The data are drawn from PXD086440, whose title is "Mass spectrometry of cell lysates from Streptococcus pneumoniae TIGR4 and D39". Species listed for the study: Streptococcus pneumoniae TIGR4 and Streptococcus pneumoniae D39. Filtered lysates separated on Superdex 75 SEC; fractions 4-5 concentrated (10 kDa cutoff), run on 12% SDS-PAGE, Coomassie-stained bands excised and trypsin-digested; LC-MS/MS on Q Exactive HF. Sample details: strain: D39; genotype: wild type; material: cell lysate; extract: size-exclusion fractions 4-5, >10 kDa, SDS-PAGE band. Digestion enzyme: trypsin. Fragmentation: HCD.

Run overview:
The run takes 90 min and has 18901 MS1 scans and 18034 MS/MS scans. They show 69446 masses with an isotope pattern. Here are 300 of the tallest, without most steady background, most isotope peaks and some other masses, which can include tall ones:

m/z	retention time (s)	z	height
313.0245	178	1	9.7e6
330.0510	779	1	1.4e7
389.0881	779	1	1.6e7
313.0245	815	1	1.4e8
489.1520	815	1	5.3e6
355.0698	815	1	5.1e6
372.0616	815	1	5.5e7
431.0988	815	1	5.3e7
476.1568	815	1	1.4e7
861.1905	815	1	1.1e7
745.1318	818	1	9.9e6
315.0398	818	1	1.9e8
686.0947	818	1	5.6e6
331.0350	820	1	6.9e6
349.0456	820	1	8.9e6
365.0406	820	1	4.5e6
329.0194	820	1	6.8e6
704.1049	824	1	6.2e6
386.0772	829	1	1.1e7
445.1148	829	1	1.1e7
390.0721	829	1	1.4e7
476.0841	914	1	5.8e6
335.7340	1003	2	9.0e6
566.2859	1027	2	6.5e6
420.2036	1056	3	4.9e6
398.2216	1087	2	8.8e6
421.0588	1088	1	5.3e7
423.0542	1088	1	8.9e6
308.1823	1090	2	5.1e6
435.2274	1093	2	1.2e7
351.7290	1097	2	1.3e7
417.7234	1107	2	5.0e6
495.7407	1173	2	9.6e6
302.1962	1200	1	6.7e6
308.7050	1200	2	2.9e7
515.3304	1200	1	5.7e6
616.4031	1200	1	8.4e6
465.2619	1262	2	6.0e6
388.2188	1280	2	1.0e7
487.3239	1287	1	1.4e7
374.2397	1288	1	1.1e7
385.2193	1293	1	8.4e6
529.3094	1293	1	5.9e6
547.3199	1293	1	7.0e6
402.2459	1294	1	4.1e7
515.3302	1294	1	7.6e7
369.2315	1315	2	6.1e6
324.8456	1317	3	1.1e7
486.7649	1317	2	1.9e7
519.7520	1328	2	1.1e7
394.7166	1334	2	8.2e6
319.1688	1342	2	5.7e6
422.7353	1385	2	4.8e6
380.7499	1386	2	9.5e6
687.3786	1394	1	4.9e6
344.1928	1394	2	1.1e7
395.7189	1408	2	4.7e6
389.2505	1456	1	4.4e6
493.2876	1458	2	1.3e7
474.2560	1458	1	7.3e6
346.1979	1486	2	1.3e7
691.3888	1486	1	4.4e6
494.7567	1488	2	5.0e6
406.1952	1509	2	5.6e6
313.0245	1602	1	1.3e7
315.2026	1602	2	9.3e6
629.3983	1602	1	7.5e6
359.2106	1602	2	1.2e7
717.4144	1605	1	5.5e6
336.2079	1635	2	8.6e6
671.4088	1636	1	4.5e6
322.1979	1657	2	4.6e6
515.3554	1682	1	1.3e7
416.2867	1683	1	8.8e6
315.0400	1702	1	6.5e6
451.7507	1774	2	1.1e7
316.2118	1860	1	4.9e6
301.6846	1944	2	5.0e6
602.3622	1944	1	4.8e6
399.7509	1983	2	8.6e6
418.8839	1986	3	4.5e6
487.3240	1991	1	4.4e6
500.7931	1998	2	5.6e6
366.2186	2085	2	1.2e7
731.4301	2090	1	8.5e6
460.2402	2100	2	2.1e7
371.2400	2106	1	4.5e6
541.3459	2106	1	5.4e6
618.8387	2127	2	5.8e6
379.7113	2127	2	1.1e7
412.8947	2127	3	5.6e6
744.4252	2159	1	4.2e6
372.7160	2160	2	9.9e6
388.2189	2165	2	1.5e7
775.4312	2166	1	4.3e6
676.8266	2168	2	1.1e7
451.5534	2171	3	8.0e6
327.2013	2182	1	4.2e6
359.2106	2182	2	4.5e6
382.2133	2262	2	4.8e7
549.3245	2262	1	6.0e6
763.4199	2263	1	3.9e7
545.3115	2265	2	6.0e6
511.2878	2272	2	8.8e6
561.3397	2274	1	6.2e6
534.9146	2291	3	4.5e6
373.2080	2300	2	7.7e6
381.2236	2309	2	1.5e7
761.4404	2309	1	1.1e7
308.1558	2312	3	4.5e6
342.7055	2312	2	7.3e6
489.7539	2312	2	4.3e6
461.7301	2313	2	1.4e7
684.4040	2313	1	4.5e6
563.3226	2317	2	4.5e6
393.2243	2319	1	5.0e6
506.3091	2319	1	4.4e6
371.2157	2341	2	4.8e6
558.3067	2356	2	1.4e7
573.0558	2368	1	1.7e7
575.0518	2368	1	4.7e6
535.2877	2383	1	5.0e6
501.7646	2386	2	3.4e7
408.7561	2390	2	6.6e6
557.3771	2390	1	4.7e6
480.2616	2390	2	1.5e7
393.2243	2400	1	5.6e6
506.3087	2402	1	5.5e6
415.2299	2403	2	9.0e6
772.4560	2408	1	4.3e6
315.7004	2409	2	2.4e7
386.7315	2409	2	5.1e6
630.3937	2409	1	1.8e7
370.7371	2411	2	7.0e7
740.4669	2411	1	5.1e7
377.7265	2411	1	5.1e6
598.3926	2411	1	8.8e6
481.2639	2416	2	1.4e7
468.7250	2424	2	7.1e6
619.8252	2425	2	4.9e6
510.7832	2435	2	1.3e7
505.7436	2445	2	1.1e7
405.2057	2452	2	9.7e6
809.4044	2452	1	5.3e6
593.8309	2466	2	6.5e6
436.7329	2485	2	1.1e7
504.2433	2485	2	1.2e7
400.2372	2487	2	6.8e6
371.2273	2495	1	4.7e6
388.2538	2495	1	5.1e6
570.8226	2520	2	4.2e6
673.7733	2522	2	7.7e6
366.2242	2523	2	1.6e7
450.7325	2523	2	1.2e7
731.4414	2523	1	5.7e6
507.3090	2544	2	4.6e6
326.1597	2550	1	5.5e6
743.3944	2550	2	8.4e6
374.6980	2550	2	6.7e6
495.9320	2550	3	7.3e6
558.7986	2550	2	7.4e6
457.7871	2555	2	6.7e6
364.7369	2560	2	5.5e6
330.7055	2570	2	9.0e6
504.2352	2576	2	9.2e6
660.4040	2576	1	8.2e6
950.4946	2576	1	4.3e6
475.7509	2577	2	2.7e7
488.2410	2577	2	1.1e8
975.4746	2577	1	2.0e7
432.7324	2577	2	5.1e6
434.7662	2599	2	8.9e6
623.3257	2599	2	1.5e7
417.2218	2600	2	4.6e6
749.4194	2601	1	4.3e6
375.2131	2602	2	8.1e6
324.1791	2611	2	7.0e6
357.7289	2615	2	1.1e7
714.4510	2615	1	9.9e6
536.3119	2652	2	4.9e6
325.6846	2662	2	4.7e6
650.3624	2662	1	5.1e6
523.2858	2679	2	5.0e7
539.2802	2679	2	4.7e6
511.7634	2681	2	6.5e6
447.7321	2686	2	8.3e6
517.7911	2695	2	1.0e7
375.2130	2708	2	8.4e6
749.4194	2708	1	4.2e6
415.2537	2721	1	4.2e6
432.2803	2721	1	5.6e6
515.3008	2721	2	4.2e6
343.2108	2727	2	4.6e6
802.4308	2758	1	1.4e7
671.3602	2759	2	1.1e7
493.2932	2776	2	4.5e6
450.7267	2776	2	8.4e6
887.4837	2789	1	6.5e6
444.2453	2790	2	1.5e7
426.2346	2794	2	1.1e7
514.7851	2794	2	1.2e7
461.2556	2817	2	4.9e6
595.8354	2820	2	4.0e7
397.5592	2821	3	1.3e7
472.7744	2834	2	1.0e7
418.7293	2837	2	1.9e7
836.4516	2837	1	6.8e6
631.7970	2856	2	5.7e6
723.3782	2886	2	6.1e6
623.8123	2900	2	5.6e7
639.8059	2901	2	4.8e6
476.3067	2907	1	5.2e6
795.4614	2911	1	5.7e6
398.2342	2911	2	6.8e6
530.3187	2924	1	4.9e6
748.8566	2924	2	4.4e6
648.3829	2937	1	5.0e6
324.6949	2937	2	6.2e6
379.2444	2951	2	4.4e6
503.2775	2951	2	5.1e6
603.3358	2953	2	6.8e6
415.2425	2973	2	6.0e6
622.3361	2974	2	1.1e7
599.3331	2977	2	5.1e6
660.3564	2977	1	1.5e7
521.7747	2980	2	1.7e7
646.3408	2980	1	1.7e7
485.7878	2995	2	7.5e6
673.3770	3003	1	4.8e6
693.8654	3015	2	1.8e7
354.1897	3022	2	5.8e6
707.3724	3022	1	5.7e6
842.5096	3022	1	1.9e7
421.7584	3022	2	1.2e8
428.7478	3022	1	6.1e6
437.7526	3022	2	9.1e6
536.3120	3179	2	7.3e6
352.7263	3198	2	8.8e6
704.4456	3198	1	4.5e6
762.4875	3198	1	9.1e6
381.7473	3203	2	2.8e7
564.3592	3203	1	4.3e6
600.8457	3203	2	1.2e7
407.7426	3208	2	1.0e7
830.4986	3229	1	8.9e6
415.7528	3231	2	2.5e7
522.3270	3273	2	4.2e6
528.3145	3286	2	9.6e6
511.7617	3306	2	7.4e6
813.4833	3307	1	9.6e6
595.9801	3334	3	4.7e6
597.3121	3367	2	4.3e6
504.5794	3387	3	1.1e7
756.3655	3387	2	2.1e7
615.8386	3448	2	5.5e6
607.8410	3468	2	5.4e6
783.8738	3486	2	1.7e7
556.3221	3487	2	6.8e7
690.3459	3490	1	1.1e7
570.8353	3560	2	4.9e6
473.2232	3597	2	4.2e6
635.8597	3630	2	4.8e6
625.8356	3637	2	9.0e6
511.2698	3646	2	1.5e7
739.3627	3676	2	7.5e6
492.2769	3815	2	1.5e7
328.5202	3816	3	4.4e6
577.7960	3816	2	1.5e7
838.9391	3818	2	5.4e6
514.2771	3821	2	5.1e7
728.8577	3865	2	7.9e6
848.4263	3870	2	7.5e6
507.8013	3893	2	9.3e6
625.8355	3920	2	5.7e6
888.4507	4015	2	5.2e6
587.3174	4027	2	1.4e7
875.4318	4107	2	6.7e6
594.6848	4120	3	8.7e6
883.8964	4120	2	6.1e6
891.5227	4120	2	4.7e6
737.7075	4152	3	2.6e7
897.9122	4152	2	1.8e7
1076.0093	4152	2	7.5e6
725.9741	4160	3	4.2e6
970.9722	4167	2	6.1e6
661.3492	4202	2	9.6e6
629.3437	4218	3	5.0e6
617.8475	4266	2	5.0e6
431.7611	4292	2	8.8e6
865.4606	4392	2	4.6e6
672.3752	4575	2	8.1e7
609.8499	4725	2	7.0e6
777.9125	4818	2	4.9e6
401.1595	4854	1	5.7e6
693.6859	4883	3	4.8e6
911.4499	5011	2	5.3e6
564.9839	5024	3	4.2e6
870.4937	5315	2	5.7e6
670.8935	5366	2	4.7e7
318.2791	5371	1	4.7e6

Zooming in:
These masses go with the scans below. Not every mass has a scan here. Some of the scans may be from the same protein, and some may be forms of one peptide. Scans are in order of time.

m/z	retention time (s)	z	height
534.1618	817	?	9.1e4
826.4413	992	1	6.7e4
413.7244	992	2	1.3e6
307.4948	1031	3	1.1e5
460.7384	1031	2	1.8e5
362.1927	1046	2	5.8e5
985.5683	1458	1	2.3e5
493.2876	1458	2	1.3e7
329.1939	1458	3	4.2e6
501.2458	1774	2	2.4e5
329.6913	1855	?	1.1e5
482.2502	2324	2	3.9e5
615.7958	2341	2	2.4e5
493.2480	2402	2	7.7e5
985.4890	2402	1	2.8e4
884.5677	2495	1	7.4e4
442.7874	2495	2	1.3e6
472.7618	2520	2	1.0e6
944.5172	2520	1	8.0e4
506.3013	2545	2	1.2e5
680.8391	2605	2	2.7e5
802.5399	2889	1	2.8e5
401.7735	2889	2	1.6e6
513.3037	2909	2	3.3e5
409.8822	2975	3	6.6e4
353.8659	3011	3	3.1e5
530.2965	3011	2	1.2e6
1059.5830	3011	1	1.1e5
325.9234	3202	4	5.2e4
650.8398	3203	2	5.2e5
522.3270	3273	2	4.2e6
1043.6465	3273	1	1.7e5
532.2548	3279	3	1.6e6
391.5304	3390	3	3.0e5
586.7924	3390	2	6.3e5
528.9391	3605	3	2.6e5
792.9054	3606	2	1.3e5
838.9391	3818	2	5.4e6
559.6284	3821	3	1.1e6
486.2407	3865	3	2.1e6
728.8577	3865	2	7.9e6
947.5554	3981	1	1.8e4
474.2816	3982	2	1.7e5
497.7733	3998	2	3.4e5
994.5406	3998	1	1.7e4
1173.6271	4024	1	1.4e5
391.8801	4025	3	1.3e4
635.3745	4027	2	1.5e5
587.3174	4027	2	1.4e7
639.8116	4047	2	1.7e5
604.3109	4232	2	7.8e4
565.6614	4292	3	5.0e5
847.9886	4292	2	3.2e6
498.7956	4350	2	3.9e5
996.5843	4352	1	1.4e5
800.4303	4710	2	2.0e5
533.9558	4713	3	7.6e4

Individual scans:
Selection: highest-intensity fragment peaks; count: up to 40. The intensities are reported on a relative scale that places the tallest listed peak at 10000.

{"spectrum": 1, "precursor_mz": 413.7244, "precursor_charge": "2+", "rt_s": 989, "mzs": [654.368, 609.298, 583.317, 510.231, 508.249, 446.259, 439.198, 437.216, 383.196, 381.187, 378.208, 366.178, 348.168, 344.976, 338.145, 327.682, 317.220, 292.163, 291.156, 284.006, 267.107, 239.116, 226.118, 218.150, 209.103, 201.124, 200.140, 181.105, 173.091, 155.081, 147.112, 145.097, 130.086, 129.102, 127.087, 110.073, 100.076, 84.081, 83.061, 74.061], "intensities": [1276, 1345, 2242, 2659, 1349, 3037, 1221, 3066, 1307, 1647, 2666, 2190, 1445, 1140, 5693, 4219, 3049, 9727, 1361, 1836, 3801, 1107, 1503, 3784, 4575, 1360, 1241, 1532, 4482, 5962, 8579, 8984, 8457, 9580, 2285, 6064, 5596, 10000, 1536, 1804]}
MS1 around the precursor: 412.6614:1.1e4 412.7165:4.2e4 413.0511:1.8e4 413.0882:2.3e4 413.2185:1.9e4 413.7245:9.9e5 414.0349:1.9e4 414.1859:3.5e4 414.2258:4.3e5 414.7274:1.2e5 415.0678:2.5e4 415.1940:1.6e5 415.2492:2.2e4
Peptide matches:
1. ATAHEVAK | 0.99
Fragment assignments: [(74.061, "immonium T"), (84.081, "immonium K-NH3"), (110.073, "immonium H"), (129.102, "y1-H2O"), (130.086, "y1-NH3"), (145.097, "a2"), (147.112, "y1"), (155.081, "b2-H2O"), (173.091, "b2"), (200.140, "y2-H2O"), (201.124, "y2-NH3"), (209.103, "int(AH)"), (218.150, "y2"), (226.118, "b3-H2O"), (239.116, "int(HE-CO)"), (267.107, "int(HE)"), (292.163, "y5^2"), (317.220, "y3"), (327.682, "y6^2"), (338.145, "int(AHE)"), (348.168, "int(HEV-H2O)"), (366.178, "int(HEV)"), (378.208, "y7^2"), (381.187, "b4"), (437.216, "int(AHEV)"), (446.259, "y4"), (510.231, "b5"), (583.317, "y5"), (609.298, "b6")]

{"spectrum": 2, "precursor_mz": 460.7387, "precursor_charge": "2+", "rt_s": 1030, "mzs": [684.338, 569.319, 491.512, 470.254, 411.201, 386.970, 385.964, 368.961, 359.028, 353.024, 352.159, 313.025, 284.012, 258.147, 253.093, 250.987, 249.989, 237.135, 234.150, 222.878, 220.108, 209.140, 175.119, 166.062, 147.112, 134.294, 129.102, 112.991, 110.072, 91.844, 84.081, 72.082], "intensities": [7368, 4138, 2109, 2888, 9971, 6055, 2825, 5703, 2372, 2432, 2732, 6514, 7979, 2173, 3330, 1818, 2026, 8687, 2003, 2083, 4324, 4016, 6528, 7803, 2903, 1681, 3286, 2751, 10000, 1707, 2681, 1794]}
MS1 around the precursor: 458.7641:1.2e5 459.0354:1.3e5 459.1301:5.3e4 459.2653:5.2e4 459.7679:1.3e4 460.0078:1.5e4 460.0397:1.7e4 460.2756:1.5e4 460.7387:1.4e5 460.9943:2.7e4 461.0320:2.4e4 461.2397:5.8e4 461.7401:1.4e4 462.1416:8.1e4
Peptide matches:
1. VHDVASHR | 0.99
Fragment assignments: [(72.082, "immonium V"), (110.072, "immonium H"), (175.119, "y1"), (209.140, "a2"), (237.135, "b2"), (253.093, "int(HD)"), (258.147, "int(VAS)"), (352.159, "b3"), (411.201, "y7^2"), (470.254, "y4"), (569.319, "y5"), (684.338, "y6")]

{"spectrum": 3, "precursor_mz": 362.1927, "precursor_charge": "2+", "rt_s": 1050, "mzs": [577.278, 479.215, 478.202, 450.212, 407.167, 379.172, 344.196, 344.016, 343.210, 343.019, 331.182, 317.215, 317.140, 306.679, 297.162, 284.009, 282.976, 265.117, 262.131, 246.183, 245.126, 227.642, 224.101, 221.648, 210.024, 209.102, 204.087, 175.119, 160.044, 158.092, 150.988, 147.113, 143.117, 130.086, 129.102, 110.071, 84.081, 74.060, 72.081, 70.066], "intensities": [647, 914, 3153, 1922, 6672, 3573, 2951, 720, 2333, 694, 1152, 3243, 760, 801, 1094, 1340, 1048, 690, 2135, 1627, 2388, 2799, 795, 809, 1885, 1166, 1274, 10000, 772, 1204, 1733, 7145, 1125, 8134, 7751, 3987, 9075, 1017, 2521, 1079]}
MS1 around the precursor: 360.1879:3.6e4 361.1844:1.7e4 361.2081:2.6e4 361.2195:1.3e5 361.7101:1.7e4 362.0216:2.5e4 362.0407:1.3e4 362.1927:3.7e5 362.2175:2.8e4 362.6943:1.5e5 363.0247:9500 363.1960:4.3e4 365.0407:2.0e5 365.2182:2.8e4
Peptide matches:
1. (-17.03)-QGTHAVK | 0.75
Fragment assignments: [(72.081, "immonium V"), (74.060, "immonium T"), (84.081, "immonium K-NH3"), (110.071, "immonium H"), (129.102, "y1-H2O"), (130.086, "y1-NH3"), (147.113, "y1"), (204.087, "b4^2"), (209.102, "int(HA)"), (227.642, "y4^2"), (246.183, "y2"), (306.679, "y6^2"), (317.215, "y3"), (379.172, "a4"), (407.167, "b4"), (450.212, "a5"), (478.202, "b5"), (577.278, "b6")]

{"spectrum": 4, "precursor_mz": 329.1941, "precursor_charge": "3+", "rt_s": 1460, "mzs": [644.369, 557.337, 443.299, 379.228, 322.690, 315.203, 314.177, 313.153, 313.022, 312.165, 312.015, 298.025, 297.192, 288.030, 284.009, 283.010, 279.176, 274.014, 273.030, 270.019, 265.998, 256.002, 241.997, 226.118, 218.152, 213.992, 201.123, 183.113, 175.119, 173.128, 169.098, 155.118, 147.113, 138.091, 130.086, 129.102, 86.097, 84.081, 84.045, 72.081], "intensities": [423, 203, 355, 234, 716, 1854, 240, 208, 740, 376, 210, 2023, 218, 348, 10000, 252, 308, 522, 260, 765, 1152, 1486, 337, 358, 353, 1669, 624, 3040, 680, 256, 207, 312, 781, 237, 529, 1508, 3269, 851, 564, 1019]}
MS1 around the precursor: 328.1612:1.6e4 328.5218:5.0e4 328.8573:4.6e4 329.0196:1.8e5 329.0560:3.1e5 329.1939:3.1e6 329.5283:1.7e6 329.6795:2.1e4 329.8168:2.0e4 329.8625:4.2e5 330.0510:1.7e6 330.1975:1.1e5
Peptide matches:
1. EVLSNKPAK | 0.99
Fragment assignments: [(72.081, "immonium V"), (84.045, "immonium E-H2O"), (84.081, "immonium K-NH3"), (86.097, "immonium L/I"), (129.102, "y1-H2O"), (130.086, "y1-NH3"), (147.113, "y1"), (201.123, "a2"), (218.152, "y2"), (279.176, "y5^2"), (297.192, "y3-H2O"), (314.177, "y6-NH3^2"), (315.203, "y3"), (322.690, "y6^2"), (379.228, "y7^2"), (443.299, "y4"), (557.337, "y5"), (644.369, "y6")]

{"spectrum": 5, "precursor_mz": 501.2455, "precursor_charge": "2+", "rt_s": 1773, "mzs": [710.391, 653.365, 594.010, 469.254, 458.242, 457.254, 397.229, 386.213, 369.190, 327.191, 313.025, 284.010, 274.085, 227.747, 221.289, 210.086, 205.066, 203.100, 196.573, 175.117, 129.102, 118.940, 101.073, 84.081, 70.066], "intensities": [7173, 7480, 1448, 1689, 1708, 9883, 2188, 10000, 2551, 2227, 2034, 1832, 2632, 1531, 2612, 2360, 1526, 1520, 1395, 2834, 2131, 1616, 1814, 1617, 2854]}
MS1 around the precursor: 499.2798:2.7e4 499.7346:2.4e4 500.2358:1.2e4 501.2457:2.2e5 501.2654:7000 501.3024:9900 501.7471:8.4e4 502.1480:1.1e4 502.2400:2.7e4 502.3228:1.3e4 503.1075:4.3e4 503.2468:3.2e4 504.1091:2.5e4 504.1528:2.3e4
Peptide matches:
1. GSM(+15.99)GPVAPNR | 0.99
Fragment assignments: [(70.066, "immonium P"), (175.117, "y1"), (274.085, "b3-H2O"), (327.191, "y6^2"), (369.190, "y3-NH3"), (386.213, "y3"), (457.254, "y4"), (653.365, "y6"), (710.391, "y7")]

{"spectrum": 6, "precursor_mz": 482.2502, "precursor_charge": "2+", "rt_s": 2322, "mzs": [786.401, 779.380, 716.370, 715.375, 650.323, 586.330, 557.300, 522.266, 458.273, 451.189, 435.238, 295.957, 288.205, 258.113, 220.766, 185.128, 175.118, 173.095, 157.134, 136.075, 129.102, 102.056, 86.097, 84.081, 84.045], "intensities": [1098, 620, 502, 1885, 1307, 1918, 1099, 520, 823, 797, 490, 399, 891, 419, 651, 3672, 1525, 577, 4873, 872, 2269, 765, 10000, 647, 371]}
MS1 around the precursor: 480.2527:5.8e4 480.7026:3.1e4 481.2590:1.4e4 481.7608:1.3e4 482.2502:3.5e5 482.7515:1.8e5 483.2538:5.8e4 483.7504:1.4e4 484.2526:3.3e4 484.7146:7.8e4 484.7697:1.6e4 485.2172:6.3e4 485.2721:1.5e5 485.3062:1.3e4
Peptide matches:
1. IAEGASM(+15.99)IR | 0.99
Fragment assignments: [(84.045, "immonium E-H2O"), (86.097, "immonium L/I"), (102.056, "immonium E"), (157.134, "a2"), (175.118, "y1"), (185.128, "b2"), (288.205, "y2"), (435.238, "y3"), (458.273, "y4-CH4SO"), (522.266, "y4"), (586.330, "y6-CH4SO"), (650.323, "y6"), (715.375, "y7-CH4SO"), (779.380, "y7")]

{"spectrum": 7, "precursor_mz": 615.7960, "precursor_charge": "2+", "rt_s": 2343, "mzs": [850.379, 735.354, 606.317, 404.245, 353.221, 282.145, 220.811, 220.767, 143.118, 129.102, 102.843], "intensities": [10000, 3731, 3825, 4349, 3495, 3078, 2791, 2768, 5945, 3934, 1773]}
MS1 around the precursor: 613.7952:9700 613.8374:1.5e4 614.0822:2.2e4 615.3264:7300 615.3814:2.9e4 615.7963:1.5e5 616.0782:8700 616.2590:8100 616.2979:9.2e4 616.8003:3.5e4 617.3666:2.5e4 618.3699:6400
Peptide matches:
1. (-17.03)-QVAVDESDKEK | 0.99
Fragment assignments: [(129.102, "y1-H2O"), (282.145, "b3"), (404.245, "y3"), (606.317, "y5"), (735.354, "y6"), (850.379, "y7")]

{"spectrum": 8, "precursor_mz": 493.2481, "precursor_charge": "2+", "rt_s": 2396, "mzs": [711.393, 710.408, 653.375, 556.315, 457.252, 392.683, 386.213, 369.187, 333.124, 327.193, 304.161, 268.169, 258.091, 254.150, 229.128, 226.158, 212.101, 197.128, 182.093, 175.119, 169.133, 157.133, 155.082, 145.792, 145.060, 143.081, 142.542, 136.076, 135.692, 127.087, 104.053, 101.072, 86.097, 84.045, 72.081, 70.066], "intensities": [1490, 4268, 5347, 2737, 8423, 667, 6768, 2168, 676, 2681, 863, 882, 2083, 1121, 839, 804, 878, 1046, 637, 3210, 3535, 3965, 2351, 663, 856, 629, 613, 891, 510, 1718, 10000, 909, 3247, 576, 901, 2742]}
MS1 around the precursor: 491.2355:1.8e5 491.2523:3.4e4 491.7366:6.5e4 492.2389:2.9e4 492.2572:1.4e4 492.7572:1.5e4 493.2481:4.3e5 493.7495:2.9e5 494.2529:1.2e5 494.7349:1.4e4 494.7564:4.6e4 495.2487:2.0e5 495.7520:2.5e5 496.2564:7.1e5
Against scan 5, the neutral mass is about 15.99 Da lighter. The peaks in common include scan 5's y1, y3, y4, y6, y6^2 and y7.
Peptide matches:
1. GSMGPVAPNR | 0.99
Fragment assignments: [(70.066, "immonium P"), (72.081, "immonium V"), (104.053, "immonium M"), (127.087, "int(GP-CO)"), (145.060, "b2"), (155.082, "int(GP)"), (169.133, "int(PV-CO)"), (175.119, "y1"), (197.128, "int(PV)"), (212.101, "int(PN)"), (254.150, "int(GPV)"), (258.091, "b3-H2O"), (327.193, "y6^2"), (333.124, "b4"), (369.187, "y3-NH3"), (386.213, "y3"), (457.252, "y4"), (556.315, "y5"), (653.375, "y6"), (710.408, "y7")]

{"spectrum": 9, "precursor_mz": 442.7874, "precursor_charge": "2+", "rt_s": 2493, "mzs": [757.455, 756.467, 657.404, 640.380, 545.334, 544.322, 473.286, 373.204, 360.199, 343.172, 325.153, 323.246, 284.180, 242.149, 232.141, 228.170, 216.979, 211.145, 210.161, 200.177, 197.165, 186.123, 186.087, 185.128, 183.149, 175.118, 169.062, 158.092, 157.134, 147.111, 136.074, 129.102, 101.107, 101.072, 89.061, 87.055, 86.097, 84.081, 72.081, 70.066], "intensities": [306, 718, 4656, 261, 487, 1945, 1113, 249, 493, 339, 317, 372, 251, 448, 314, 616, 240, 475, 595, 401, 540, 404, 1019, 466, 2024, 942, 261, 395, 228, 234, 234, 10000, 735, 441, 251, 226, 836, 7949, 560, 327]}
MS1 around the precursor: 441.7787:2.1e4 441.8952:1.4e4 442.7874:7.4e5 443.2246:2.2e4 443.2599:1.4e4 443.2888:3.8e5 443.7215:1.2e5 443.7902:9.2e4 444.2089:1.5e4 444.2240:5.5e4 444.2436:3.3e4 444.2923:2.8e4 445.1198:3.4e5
Peptide matches:
1. KVLALQGR | 0.99
Fragment assignments: [(72.081, "immonium V"), (84.081, "immonium K-NH3"), (86.097, "immonium L/I"), (101.072, "immonium Q"), (101.107, "a1"), (158.092, "y1-NH3"), (175.118, "y1"), (200.177, "a2"), (210.161, "b2-H2O"), (211.145, "b2-NH3"), (228.170, "b2"), (232.141, "y2"), (323.246, "b3-H2O"), (343.172, "y3-NH3"), (360.199, "y3"), (473.286, "y4"), (544.322, "y5"), (640.380, "y6-NH3"), (657.404, "y6"), (756.467, "y7")]

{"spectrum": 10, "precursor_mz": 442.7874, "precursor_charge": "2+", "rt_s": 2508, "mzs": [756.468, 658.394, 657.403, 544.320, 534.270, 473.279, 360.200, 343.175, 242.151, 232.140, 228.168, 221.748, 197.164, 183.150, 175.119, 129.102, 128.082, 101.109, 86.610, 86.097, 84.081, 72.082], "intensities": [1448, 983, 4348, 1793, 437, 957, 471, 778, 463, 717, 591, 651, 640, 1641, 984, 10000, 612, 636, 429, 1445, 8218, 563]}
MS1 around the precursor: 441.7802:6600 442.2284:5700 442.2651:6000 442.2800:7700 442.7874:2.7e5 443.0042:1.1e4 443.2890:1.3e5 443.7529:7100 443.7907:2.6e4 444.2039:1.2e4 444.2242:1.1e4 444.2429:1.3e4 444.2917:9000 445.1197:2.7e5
The same precursor as scan 9 and at about the same time. Shared peaks include that scan's b2, y1, y2, y3, y4, y5, y6 and y7.
Peptide matches:
1. KVLALQGR | 0.99
Fragment assignments: [(72.082, "immonium V"), (84.081, "immonium K-NH3"), (86.097, "immonium L/I"), (101.109, "a1"), (175.119, "y1"), (228.168, "b2"), (232.140, "y2"), (343.175, "y3-NH3"), (360.200, "y3"), (473.279, "y4"), (544.320, "y5"), (657.403, "y6"), (756.468, "y7")]

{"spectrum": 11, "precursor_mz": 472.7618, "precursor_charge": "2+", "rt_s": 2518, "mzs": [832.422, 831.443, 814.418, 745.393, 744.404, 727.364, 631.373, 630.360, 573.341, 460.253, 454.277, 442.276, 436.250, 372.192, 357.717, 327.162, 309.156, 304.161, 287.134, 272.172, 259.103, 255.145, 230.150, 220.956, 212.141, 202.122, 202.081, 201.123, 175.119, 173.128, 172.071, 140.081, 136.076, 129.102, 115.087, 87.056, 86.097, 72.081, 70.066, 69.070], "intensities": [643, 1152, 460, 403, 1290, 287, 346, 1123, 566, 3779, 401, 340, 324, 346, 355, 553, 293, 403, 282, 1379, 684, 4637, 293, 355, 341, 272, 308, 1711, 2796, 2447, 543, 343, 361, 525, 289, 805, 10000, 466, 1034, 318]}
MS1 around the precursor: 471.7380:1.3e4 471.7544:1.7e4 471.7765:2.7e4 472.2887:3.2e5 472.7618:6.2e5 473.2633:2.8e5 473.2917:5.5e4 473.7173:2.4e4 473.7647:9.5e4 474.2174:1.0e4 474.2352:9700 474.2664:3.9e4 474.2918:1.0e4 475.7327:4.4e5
Peptide matches:
1. ISNGIGVER | 0.99
Fragment assignments: [(72.081, "immonium V"), (86.097, "immonium L/I"), (87.056, "immonium N"), (172.071, "int(NG)"), (173.128, "a2"), (175.119, "y1"), (201.123, "b2"), (202.081, "int(SN)"), (259.103, "int(SNG)"), (287.134, "y2-NH3"), (304.161, "y2"), (372.192, "b4"), (460.253, "y4"), (573.341, "y5"), (630.360, "y6"), (727.364, "y7-NH3"), (744.404, "y7"), (814.418, "y8-NH3"), (831.443, "y8")]

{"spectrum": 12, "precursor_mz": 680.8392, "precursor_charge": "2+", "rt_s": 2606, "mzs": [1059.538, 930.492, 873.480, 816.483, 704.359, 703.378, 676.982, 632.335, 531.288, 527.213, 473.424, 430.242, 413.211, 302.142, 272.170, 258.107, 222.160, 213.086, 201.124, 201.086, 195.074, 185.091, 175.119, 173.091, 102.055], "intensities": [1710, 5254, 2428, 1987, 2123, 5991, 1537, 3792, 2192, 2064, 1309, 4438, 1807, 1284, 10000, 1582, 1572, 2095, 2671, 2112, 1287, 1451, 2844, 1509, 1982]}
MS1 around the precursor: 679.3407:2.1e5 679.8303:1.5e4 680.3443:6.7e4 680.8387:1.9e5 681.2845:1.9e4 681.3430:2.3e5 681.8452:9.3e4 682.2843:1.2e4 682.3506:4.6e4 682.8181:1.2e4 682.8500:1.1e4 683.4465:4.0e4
Peptide matches:
1. ETAEGGLATTPTGR | 0.99
Fragment assignments: [(102.055, "a1"), (173.091, "int(TA)"), (175.119, "y1"), (201.086, "int(AE)"), (213.086, "b2-H2O"), (258.107, "int(AEG)"), (413.211, "y4-NH3"), (430.242, "y4"), (527.213, "b6-H2O"), (531.288, "y5"), (632.335, "y6"), (703.378, "y7"), (873.480, "y9"), (930.492, "y10"), (1059.538, "y11")]

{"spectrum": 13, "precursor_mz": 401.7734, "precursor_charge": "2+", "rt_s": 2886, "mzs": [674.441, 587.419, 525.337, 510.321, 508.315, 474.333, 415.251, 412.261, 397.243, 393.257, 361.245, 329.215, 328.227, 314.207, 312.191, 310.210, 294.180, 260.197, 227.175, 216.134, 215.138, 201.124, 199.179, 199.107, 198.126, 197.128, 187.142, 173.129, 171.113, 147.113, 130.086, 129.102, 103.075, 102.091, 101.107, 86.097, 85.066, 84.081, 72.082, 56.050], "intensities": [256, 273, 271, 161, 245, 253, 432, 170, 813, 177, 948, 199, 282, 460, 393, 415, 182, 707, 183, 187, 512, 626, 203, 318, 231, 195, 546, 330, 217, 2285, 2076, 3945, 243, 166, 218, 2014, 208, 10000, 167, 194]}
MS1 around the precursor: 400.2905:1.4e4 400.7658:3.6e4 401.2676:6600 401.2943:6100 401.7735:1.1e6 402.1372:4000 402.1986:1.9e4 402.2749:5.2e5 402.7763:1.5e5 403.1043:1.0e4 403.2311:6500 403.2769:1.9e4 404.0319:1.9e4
Peptide matches:
1. KSLITIK | 0.99
Fragment assignments: [(84.081, "immonium K-NH3"), (86.097, "immonium L/I"), (101.107, "a1"), (129.102, "y1-H2O"), (130.086, "y1-NH3"), (147.113, "y1"), (198.126, "b2-H2O"), (199.107, "b2-NH3"), (216.134, "b2"), (260.197, "y2"), (312.191, "b3-NH3"), (314.207, "int(SLI)"), (329.215, "b3"), (361.245, "y3"), (393.257, "precursor-NH3^2"), (474.333, "y4"), (525.337, "b5-H2O"), (587.419, "y5"), (674.441, "y6")]

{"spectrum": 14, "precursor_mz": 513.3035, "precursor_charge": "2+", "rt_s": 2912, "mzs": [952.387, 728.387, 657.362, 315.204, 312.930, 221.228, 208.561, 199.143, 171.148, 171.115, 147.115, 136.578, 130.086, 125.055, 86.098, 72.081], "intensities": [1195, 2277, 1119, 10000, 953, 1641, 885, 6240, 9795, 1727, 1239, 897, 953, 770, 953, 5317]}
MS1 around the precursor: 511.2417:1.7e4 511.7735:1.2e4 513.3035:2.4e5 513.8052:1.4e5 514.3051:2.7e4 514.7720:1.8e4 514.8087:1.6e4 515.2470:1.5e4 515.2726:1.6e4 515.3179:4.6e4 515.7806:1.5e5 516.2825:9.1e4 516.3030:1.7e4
Peptide matches:
1. VVVAGDGLPAK | 0.99
Fragment assignments: [(72.081, "immonium V"), (86.098, "immonium L/I"), (130.086, "y1-NH3"), (147.115, "y1"), (171.148, "a2"), (199.143, "b2"), (315.204, "y3"), (657.362, "y7"), (728.387, "y8")]

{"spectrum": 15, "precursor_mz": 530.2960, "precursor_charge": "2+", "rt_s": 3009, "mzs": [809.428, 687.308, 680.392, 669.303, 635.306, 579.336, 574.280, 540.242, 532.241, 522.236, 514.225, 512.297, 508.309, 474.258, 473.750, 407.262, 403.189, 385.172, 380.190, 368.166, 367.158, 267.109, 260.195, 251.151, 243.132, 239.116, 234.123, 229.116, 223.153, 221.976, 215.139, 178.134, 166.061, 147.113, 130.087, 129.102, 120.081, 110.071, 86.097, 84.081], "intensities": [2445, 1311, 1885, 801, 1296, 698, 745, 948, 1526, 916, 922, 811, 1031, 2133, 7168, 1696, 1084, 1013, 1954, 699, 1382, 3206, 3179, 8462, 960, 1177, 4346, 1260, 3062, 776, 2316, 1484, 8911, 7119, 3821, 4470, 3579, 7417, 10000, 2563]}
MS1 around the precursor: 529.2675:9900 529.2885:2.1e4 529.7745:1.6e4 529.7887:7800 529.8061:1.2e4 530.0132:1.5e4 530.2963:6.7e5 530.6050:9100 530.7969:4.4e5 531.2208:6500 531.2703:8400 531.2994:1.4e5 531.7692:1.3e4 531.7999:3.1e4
Peptide matches:
1. IHETATFLK | 0.99
Fragment assignments: [(84.081, "immonium K-NH3"), (86.097, "immonium L/I"), (110.071, "immonium H"), (120.081, "immonium F"), (129.102, "y1-H2O"), (130.087, "y1-NH3"), (147.113, "y1"), (223.153, "a2"), (251.151, "b2"), (260.195, "y2"), (267.109, "int(HE)"), (380.190, "b3"), (407.262, "y3"), (473.750, "y8^2"), (508.309, "y4"), (635.306, "b6-H2O"), (680.392, "y6"), (809.428, "y7")]

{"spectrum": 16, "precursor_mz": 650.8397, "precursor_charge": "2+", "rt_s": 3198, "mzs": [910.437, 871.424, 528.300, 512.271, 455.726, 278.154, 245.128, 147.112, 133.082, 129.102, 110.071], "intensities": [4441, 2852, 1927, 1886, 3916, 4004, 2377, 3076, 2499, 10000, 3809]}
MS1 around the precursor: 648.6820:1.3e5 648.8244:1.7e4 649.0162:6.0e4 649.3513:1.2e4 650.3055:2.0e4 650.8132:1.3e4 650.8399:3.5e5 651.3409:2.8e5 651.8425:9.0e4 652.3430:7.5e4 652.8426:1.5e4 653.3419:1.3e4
Peptide matches:
1. KGPFVDEHLMK | 0.99
Fragment assignments: [(110.071, "immonium H"), (129.102, "y1-H2O"), (147.112, "y1"), (245.128, "int(PF)"), (278.154, "y2"), (455.726, "b8^2"), (512.271, "b9^2"), (528.300, "y4"), (871.424, "y7"), (910.437, "b8")]

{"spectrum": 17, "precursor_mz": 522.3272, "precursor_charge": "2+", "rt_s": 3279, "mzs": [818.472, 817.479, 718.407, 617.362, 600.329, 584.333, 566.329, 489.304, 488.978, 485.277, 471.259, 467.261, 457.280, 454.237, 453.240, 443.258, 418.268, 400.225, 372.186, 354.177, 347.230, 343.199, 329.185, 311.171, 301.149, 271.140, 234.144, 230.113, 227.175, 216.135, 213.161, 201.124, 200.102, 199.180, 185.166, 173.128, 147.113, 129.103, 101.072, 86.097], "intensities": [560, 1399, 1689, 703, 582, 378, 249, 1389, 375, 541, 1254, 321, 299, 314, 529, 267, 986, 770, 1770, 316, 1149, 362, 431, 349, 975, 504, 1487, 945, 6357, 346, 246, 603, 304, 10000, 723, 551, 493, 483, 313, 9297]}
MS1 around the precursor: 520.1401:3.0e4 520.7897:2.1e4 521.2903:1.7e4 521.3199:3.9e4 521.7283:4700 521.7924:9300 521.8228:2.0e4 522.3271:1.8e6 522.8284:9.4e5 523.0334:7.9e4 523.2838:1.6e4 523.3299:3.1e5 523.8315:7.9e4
Peptide matches:
1. LLVTQAAISK | 0.99
Fragment assignments: [(86.097, "immonium L/I"), (101.072, "immonium Q"), (129.103, "y1-H2O"), (147.113, "y1"), (173.128, "int(VT-CO)"), (185.166, "int(LV-CO)"), (199.180, "a2"), (200.102, "int(QA)"), (201.124, "int(VT)"), (213.161, "int(LV)"), (216.135, "y2-H2O"), (227.175, "b2"), (230.113, "int(TQ)"), (234.144, "y2"), (271.140, "int(QAA)"), (301.149, "int(TQA)"), (311.171, "int(VTQ-H2O)"), (329.185, "int(VTQ)"), (343.199, "int(AAIS)"), (347.230, "y3"), (372.186, "int(TQAA)"), (418.268, "y4"), (489.304, "y5"), (600.329, "y6-NH3"), (617.362, "y6"), (718.407, "y7"), (817.479, "y8")]

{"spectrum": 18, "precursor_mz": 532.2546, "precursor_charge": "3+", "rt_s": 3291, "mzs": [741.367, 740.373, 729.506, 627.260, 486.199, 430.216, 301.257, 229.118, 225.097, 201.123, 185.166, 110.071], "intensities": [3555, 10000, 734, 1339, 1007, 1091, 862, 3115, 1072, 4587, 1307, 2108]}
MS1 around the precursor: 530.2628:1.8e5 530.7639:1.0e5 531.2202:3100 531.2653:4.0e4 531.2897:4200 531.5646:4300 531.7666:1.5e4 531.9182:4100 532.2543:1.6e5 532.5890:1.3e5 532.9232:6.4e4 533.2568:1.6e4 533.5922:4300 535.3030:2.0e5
Peptide matches: no reliable match

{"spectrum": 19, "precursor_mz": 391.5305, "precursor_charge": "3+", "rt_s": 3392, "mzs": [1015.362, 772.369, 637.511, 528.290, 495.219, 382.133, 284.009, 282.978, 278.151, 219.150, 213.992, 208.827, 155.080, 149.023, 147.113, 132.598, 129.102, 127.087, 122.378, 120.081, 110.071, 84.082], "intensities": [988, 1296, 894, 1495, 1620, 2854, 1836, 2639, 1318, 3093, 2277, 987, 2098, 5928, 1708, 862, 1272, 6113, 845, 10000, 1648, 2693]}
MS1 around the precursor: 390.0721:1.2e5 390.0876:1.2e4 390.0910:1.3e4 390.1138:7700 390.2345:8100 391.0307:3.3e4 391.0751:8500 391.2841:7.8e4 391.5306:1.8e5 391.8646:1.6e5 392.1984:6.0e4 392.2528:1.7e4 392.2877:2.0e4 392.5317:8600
Relative to scan 16, this peptide measures about 128.10 Da lighter. The peaks in common include scan 16's y1, y2 and y4.
Peptide matches:
1. GPFVDEHLMK | 0.99
Fragment assignments: [(84.082, "immonium K-NH3"), (110.071, "immonium H"), (120.081, "immonium F"), (127.087, "a2"), (129.102, "y1-H2O"), (147.113, "y1"), (155.080, "b2"), (278.151, "y2"), (382.133, "int(DEH)"), (495.219, "int(DEHL)"), (528.290, "y4"), (772.369, "y6")]

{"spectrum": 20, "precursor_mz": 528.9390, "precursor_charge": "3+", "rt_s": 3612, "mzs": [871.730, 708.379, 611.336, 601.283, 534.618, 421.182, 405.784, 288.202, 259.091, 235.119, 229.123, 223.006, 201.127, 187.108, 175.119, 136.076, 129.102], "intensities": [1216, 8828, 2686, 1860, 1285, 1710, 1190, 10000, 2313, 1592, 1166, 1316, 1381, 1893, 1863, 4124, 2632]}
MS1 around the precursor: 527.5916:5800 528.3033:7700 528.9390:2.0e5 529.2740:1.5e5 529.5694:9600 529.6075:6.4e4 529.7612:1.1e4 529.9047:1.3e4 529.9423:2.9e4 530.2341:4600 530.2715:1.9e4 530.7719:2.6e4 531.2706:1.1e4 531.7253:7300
Peptide matches:
1. KDVEEYIPHADLR | 0.90
Fragment assignments: [(136.076, "immonium Y"), (175.119, "y1"), (229.123, "y4-NH3^2"), (235.119, "int(PH)"), (259.091, "int(EE)"), (288.202, "y2"), (421.182, "int(PHAD)"), (601.283, "b5"), (708.379, "y6")]

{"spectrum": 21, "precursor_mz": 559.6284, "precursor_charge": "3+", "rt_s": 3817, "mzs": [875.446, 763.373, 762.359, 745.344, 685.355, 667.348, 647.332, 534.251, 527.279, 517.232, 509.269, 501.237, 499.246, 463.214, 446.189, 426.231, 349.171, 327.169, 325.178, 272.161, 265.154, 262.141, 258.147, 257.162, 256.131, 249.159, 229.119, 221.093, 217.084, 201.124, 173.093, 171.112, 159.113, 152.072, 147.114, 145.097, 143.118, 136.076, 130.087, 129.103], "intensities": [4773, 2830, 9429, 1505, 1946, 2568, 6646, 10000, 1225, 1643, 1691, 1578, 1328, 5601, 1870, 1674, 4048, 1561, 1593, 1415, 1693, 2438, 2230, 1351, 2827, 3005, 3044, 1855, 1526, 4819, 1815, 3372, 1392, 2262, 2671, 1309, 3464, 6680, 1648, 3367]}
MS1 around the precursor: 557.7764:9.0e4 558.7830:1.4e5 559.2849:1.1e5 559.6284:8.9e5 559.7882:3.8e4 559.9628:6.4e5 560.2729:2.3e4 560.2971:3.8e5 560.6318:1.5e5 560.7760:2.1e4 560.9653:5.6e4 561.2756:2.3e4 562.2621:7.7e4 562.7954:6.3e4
Peptide matches:
1. VATATTASVLDIANSDK | 0.99
Fragment assignments: [(129.103, "y1-H2O"), (130.087, "y1-NH3"), (143.118, "a2"), (145.097, "int(AT-CO)"), (147.114, "y1"), (171.112, "b2"), (173.093, "int(AT)"), (201.124, "int(LD-CO)"), (229.119, "int(LD)"), (258.147, "int(ASV)"), (262.141, "y2"), (272.161, "b3"), (349.171, "y3"), (426.231, "b5-H2O"), (446.189, "y4-NH3"), (463.214, "y4"), (517.232, "y5-NH3"), (527.279, "b6-H2O"), (534.251, "y5"), (647.332, "y6"), (685.355, "b8-H2O"), (745.344, "y7-NH3"), (762.359, "y7"), (875.446, "y8")]

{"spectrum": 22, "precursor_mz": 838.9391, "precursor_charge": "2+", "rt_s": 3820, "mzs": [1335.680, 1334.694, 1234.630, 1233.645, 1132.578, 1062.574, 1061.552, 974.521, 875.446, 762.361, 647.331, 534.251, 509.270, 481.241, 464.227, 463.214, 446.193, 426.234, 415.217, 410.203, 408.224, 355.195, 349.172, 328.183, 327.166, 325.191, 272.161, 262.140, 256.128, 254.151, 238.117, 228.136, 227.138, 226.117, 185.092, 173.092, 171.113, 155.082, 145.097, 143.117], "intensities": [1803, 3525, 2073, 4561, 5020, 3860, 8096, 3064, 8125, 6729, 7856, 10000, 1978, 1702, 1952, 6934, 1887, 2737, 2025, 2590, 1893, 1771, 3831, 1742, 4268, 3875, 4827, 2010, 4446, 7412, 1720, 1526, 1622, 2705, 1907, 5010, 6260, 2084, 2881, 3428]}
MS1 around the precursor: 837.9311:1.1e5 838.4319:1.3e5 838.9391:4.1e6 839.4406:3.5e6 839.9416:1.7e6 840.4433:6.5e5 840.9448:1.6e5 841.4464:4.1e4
The same neutral mass as scan 21, at another charge and at about the same time. Recurring here: that scan's b3, y2, y3, y4, y5, y6, y7 and y8.
Peptide matches:
1. VATATTASVLDIANSDK | 0.99
Fragment assignments: [(143.117, "a2"), (145.097, "int(AT-CO)"), (155.082, "int(AT-H2O)"), (171.113, "b2"), (173.092, "int(AT)"), (254.151, "b3-H2O"), (262.140, "y2"), (272.161, "b3"), (325.191, "b4-H2O"), (349.172, "y3"), (415.217, "int(SVLD)"), (426.234, "b5-H2O"), (446.193, "y4-NH3"), (463.214, "y4"), (534.251, "y5"), (647.331, "y6"), (762.361, "y7"), (875.446, "y8"), (974.521, "y9"), (1061.552, "y10"), (1132.578, "y11"), (1233.645, "y12"), (1334.694, "y13")]

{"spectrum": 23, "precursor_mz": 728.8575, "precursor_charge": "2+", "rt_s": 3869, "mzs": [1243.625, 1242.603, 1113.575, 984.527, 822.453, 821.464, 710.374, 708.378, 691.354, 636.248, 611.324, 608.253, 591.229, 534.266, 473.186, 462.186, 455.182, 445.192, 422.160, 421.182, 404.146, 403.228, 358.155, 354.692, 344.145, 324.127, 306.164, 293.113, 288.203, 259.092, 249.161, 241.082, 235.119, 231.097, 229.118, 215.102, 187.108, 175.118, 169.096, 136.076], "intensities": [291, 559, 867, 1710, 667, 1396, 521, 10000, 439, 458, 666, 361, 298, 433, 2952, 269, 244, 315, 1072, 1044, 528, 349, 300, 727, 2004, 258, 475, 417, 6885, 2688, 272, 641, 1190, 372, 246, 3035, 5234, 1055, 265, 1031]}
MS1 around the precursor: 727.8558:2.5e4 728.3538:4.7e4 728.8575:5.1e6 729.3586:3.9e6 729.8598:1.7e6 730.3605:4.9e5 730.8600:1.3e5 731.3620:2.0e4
Against scan 20, the neutral mass is about 128.09 Da lighter. Recurring here: scan 20's y1, y2 and y6. Shifted by that mass: that scan's b5 to 473.186 (b4 here).
Peptide matches:
1. DVEEYIPHADLR | 0.99
Fragment assignments: [(136.076, "immonium Y"), (175.118, "y1"), (187.108, "a2"), (215.102, "b2"), (229.118, "int(VE)"), (231.097, "int(EE-CO)"), (235.119, "int(PH)"), (241.082, "int(EE-H2O)"), (259.092, "int(EE)"), (288.203, "y2"), (293.113, "int(EY)"), (324.127, "int(HAD)"), (344.145, "b3"), (354.692, "y6^2"), (403.228, "y3"), (421.182, "int(PHAD)"), (445.192, "a4"), (473.186, "b4"), (534.266, "int(PHADL)"), (608.253, "a5"), (611.324, "y5"), (636.248, "b5"), (691.354, "y6-NH3"), (708.378, "y6"), (821.464, "y7"), (984.527, "y8"), (1113.575, "y9"), (1242.603, "y10")]

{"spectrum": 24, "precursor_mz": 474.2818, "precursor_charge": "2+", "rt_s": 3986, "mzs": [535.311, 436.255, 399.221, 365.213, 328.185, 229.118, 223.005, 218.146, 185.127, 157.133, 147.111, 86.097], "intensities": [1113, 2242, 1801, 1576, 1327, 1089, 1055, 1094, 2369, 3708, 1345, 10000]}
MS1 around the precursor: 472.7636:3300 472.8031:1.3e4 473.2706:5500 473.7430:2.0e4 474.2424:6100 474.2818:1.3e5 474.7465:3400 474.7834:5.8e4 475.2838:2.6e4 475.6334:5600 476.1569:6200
Peptide matches:
1. LADLVAFAK | 0.99
Fragment assignments: [(86.097, "immonium L/I"), (147.111, "y1"), (157.133, "a2"), (185.127, "b2"), (218.146, "y2"), (365.213, "y3"), (399.221, "int(ADLV)"), (436.255, "y4"), (535.311, "y5")]

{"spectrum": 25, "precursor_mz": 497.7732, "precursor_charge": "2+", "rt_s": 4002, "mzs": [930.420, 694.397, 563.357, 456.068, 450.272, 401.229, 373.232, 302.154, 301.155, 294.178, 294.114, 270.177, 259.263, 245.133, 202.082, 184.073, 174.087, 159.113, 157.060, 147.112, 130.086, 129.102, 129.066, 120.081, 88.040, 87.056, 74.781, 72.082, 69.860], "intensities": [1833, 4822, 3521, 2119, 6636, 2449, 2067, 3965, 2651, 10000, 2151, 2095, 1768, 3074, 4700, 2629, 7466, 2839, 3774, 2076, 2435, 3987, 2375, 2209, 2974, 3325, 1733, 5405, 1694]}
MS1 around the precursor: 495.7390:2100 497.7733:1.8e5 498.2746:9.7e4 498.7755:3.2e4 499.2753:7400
Peptide matches:
1. NSVMLGVFK | 0.99
Fragment assignments: [(72.082, "immonium V"), (87.056, "a1"), (120.081, "immonium F"), (129.102, "y1-H2O"), (130.086, "y1-NH3"), (147.112, "y1"), (174.087, "a2"), (184.073, "b2-H2O"), (202.082, "b2"), (245.133, "int(ML)"), (294.178, "y2"), (301.155, "b3"), (302.154, "int(MLG)"), (450.272, "y4"), (563.357, "y5"), (694.397, "y6")]

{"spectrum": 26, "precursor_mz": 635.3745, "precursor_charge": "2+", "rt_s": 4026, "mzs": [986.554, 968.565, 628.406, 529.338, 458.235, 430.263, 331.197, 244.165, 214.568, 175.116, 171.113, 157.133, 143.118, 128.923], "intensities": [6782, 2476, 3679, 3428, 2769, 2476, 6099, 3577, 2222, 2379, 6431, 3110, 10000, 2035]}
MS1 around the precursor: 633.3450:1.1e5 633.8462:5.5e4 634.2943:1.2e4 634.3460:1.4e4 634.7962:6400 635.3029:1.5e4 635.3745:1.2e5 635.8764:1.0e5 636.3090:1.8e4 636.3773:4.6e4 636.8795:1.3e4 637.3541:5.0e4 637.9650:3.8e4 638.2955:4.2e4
Peptide matches:
1. GLLGSDVVVVSPK | 0.99
Fragment assignments: [(143.118, "a2"), (171.113, "b2"), (244.165, "y2"), (331.197, "y3"), (430.263, "y4"), (529.338, "y5"), (628.406, "y6"), (986.554, "y10")]

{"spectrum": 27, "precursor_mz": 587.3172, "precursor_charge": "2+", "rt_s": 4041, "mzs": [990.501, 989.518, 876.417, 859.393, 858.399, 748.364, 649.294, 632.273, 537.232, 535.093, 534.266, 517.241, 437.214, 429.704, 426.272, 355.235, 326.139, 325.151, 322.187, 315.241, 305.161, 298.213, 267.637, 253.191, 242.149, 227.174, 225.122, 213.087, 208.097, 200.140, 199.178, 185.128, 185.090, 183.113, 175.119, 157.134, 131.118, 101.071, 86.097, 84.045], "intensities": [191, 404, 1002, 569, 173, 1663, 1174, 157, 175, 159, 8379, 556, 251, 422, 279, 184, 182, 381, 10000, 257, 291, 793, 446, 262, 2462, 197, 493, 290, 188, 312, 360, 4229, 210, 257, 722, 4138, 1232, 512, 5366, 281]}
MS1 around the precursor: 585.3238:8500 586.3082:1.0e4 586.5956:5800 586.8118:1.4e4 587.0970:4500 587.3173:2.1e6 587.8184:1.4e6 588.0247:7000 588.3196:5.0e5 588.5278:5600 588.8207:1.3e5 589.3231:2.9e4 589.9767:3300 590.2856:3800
Peptide matches:
1. ALLQVDPDFR | 0.99
Fragment assignments: [(84.045, "immonium Q-NH3"), (86.097, "immonium L/I"), (101.071, "immonium Q"), (157.134, "a2"), (175.119, "y1"), (185.090, "int(DP-CO)"), (185.128, "b2"), (213.087, "int(DP)"), (227.174, "int(LL)"), (242.149, "int(LQ)"), (298.213, "b3"), (305.161, "y2-NH3"), (322.187, "y2"), (325.151, "y5^2"), (355.235, "int(LLQ)"), (426.272, "b4"), (429.704, "y7-H2O^2"), (437.214, "y3"), (517.241, "y4-NH3"), (534.266, "y4"), (632.273, "y5-NH3"), (649.294, "y5"), (748.364, "y6"), (859.393, "y7-NH3"), (876.417, "y7")]

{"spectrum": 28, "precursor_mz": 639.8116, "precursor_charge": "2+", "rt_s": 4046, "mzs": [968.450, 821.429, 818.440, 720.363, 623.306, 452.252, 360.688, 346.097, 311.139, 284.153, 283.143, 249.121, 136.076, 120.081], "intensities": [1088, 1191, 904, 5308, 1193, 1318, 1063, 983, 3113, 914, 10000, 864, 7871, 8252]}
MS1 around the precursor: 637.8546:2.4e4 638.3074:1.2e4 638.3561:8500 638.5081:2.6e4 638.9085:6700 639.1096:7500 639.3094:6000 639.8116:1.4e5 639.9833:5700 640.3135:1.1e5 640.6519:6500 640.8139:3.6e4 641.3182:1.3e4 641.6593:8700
Peptide matches:
1. FYFTPGNTGFK | 0.99
Fragment assignments: [(120.081, "immonium F"), (136.076, "immonium Y"), (283.143, "a2"), (311.139, "b2"), (360.688, "y7^2"), (452.252, "y4"), (623.306, "y6"), (720.363, "y7"), (821.429, "y8")]

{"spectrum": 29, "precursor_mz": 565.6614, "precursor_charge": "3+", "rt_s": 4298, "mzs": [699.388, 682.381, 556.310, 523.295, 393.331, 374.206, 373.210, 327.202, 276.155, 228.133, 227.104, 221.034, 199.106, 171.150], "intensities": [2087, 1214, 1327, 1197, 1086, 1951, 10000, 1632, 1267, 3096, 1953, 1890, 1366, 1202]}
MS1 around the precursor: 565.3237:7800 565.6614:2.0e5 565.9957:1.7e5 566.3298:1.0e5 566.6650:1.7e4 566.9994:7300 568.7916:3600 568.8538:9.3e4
Peptide matches:
1. VTIQNLEVVQVVPEK | 0.60
Fragment assignments: [(199.106, "int(PE-CO)"), (227.104, "int(PE)"), (228.133, "int(NL)"), (276.155, "y2"), (327.202, "int(VVQ)"), (373.210, "y3"), (556.310, "b5"), (682.381, "y6-NH3")]

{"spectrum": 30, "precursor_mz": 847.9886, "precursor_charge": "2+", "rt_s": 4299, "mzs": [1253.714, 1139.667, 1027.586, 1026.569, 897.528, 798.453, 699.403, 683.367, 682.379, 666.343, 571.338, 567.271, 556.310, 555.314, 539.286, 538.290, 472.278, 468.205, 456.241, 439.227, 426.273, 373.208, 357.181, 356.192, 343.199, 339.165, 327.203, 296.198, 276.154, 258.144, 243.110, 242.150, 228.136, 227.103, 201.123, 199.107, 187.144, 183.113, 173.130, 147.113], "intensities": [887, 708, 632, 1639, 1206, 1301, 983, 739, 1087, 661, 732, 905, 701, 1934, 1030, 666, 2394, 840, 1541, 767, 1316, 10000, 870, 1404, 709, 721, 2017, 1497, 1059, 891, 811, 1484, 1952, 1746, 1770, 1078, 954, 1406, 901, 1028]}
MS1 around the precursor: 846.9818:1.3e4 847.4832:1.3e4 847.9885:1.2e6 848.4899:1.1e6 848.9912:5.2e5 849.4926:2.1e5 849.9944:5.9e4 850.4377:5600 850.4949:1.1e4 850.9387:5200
Peptide matches:
1. VTIQNLEVVQVVPEK | 0.99
Fragment assignments: [(147.113, "y1"), (173.130, "a2"), (183.113, "b2-H2O"), (199.107, "int(PE-CO)"), (201.123, "b2"), (227.103, "int(PE)"), (228.136, "int(NL)"), (242.150, "int(IQ)"), (243.110, "int(QN)"), (258.144, "y2-H2O"), (276.154, "y2"), (296.198, "b3-H2O"), (327.203, "int(VVQ)"), (343.199, "int(TIQ)"), (356.192, "int(IQN)"), (373.208, "y3"), (426.273, "int(VVQV)"), (472.278, "y4"), (538.290, "b5-H2O"), (539.286, "b5-NH3"), (556.310, "b5"), (571.338, "y5"), (682.379, "y6-NH3"), (699.403, "y6"), (798.453, "y14^2"), (897.528, "y8"), (1026.569, "y9"), (1139.667, "y10"), (1253.714, "y11")]

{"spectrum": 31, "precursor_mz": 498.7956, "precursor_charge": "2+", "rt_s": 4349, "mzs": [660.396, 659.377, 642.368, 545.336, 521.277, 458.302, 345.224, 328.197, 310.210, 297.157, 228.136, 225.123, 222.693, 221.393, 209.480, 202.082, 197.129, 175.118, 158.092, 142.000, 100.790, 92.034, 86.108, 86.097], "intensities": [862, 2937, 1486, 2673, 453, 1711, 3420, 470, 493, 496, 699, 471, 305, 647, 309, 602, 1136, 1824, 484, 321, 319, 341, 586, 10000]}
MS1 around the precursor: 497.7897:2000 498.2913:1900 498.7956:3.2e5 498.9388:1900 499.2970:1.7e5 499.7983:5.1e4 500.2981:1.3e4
Peptide matches:
1. (-17.03)-QGKELLVAR | 0.98
Fragment assignments: [(86.097, "immonium L/I"), (158.092, "y1-NH3"), (175.118, "y1"), (297.157, "b3"), (328.197, "y3-NH3"), (345.224, "y3"), (458.302, "y4"), (521.277, "b5-H2O")]

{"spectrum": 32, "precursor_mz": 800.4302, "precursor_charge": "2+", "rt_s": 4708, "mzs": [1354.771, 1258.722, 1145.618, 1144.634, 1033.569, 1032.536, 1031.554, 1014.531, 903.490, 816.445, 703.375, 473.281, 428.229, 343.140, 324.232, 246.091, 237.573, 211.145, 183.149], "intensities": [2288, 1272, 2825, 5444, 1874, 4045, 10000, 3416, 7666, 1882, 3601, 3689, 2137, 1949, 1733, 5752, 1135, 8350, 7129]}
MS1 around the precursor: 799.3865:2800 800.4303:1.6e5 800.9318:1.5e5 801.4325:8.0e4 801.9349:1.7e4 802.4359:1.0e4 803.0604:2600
Peptide matches:
1. MNPLIQSLTEGQLR | 0.99
Fragment assignments: [(183.149, "int(PL-CO)"), (211.145, "int(PL)"), (246.091, "b2"), (324.232, "int(PLI)"), (343.140, "b3"), (473.281, "y4"), (703.375, "y6"), (903.490, "y8"), (1014.531, "y9-NH3"), (1031.554, "y9"), (1144.634, "y10"), (1354.771, "y12")]

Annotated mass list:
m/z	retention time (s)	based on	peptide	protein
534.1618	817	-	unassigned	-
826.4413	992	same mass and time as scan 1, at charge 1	ATAHEVAK	Purine nucleoside phosphorylase (A0A0H2ZMH6)
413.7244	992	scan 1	ATAHEVAK	Purine nucleoside phosphorylase (A0A0H2ZMH6)
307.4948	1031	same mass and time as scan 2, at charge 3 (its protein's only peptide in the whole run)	VHDVASHR	sulA (rests on one peptide)
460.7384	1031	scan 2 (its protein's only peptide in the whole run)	VHDVASHR	sulA (rests on one peptide)
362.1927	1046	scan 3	(-17.03)-QGTHAVK (uncertain)	rplD, if the peptide is right
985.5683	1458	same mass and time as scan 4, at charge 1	EVLSNKPAK	rplC
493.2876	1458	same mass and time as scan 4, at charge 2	EVLSNKPAK	rplC
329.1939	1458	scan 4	EVLSNKPAK	rplC
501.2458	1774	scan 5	GSM(+15.99)GPVAPNR	rplC
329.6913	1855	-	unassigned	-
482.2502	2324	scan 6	IAEGASM(+15.99)IR	pdxS
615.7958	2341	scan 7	(-17.03)-QVAVDESDKEK	atpH
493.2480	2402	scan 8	GSMGPVAPNR	rplC
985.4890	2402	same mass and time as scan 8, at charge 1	GSMGPVAPNR	rplC
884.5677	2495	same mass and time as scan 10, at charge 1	KVLALQGR	Purine nucleoside phosphorylase (A0A0H2ZMH6)
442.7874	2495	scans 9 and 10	KVLALQGR	Purine nucleoside phosphorylase (A0A0H2ZMH6)
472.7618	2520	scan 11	ISNGIGVER	rplS
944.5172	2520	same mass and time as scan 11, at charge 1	ISNGIGVER	rplS
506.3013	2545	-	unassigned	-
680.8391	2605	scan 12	ETAEGGLATTPTGR	sdhA
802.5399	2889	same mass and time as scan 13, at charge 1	KSLITIK	rplC
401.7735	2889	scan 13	KSLITIK	rplC
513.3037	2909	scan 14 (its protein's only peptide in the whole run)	VVVAGDGLPAK	ruvA (rests on one peptide)
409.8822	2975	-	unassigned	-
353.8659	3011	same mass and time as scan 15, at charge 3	IHETATFLK	Purine nucleoside phosphorylase (A0A0H2ZMH6)
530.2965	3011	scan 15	IHETATFLK	Purine nucleoside phosphorylase (A0A0H2ZMH6)
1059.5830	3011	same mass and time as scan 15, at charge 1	IHETATFLK	Purine nucleoside phosphorylase (A0A0H2ZMH6)
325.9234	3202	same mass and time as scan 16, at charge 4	KGPFVDEHLMK	rpsS
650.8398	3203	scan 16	KGPFVDEHLMK	rpsS
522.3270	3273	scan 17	LLVTQAAISK	rplD
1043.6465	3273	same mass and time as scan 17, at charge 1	LLVTQAAISK	rplD
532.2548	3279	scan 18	unassigned	-
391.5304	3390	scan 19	GPFVDEHLMK	rpsS
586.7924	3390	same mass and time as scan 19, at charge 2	GPFVDEHLMK	rpsS
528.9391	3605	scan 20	KDVEEYIPHADLR	rpsI
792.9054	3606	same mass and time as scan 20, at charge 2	KDVEEYIPHADLR	rpsI
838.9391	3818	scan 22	VATATTASVLDIANSDK	rplD
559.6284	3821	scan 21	VATATTASVLDIANSDK	rplD
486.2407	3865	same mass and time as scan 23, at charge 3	DVEEYIPHADLR	rpsI
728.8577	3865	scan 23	DVEEYIPHADLR	rpsI
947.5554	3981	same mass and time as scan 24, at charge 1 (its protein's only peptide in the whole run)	LADLVAFAK	mecA (rests on one peptide)
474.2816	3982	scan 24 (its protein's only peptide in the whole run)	LADLVAFAK	mecA (rests on one peptide)
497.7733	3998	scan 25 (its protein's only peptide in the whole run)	NSVMLGVFK	cpsD (rests on one peptide)
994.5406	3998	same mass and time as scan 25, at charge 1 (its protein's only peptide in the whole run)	NSVMLGVFK	cpsD (rests on one peptide)
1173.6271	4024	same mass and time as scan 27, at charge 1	ALLQVDPDFR	rpsI
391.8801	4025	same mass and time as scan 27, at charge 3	ALLQVDPDFR	rpsI
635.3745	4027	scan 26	GLLGSDVVVVSPK	prs2
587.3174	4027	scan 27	ALLQVDPDFR	rpsI
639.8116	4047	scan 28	FYFTPGNTGFK	Hydrolase, carbon-nitrogen family protein (A0A0H2ZR25)
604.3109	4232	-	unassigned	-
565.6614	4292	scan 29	VTIQNLEVVQVVPEK (uncertain)	rplC, if the peptide is right
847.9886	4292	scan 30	VTIQNLEVVQVVPEK	rplC
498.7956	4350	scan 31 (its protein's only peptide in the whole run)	(-17.03)-QGKELLVAR	Hyptothetic protein (A0A4J1TIP9) (rests on one peptide)
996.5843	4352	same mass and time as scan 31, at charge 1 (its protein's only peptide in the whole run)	(-17.03)-QGKELLVAR	Hyptothetic protein (A0A4J1TIP9) (rests on one peptide)
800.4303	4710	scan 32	MNPLIQSLTEGQLR	rplS
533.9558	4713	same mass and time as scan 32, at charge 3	MNPLIQSLTEGQLR	rplS

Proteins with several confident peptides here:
- Scans 1, 9, 10 and 15: 3 peptides of Purine nucleoside phosphorylase (SPD_0726, A0A0H2ZMH6). These scans cover residues 7-15, 74-81 and 164-171 of its 269 residues.
- Scans 4, 5, 8, 13 and 30: 4 peptides of Large ribosomal subunit protein uL3 (rplC, Q04MN6). These scans cover residues 58-66, 142-151, 167-181 and 195-201 of its 208 residues. Scan 29 may belong here too.
- Scans 11 and 32: 2 peptides of Large ribosomal subunit protein bL19 (rplS, Q04K32). These scans cover residues 1-14 and 64-72 of its 115 residues.
- Scans 16 and 19: 2 peptides of Small ribosomal subunit protein uS19 (rpsS, Q04MN2). These scans cover residues 7-17 of its 93 residues.
- Scans 17, 21 and 22: 2 peptides of Large ribosomal subunit protein uL4 (rplD, Q04MN5). These scans cover residues 175-201 of its 207 residues. Scan 3 may belong here too.
- Scans 20, 23 and 27: 3 peptides of Small ribosomal subunit protein uS9 (rpsI, Q04MF5). These scans cover residues 33-45 and 86-95 of its 130 residues.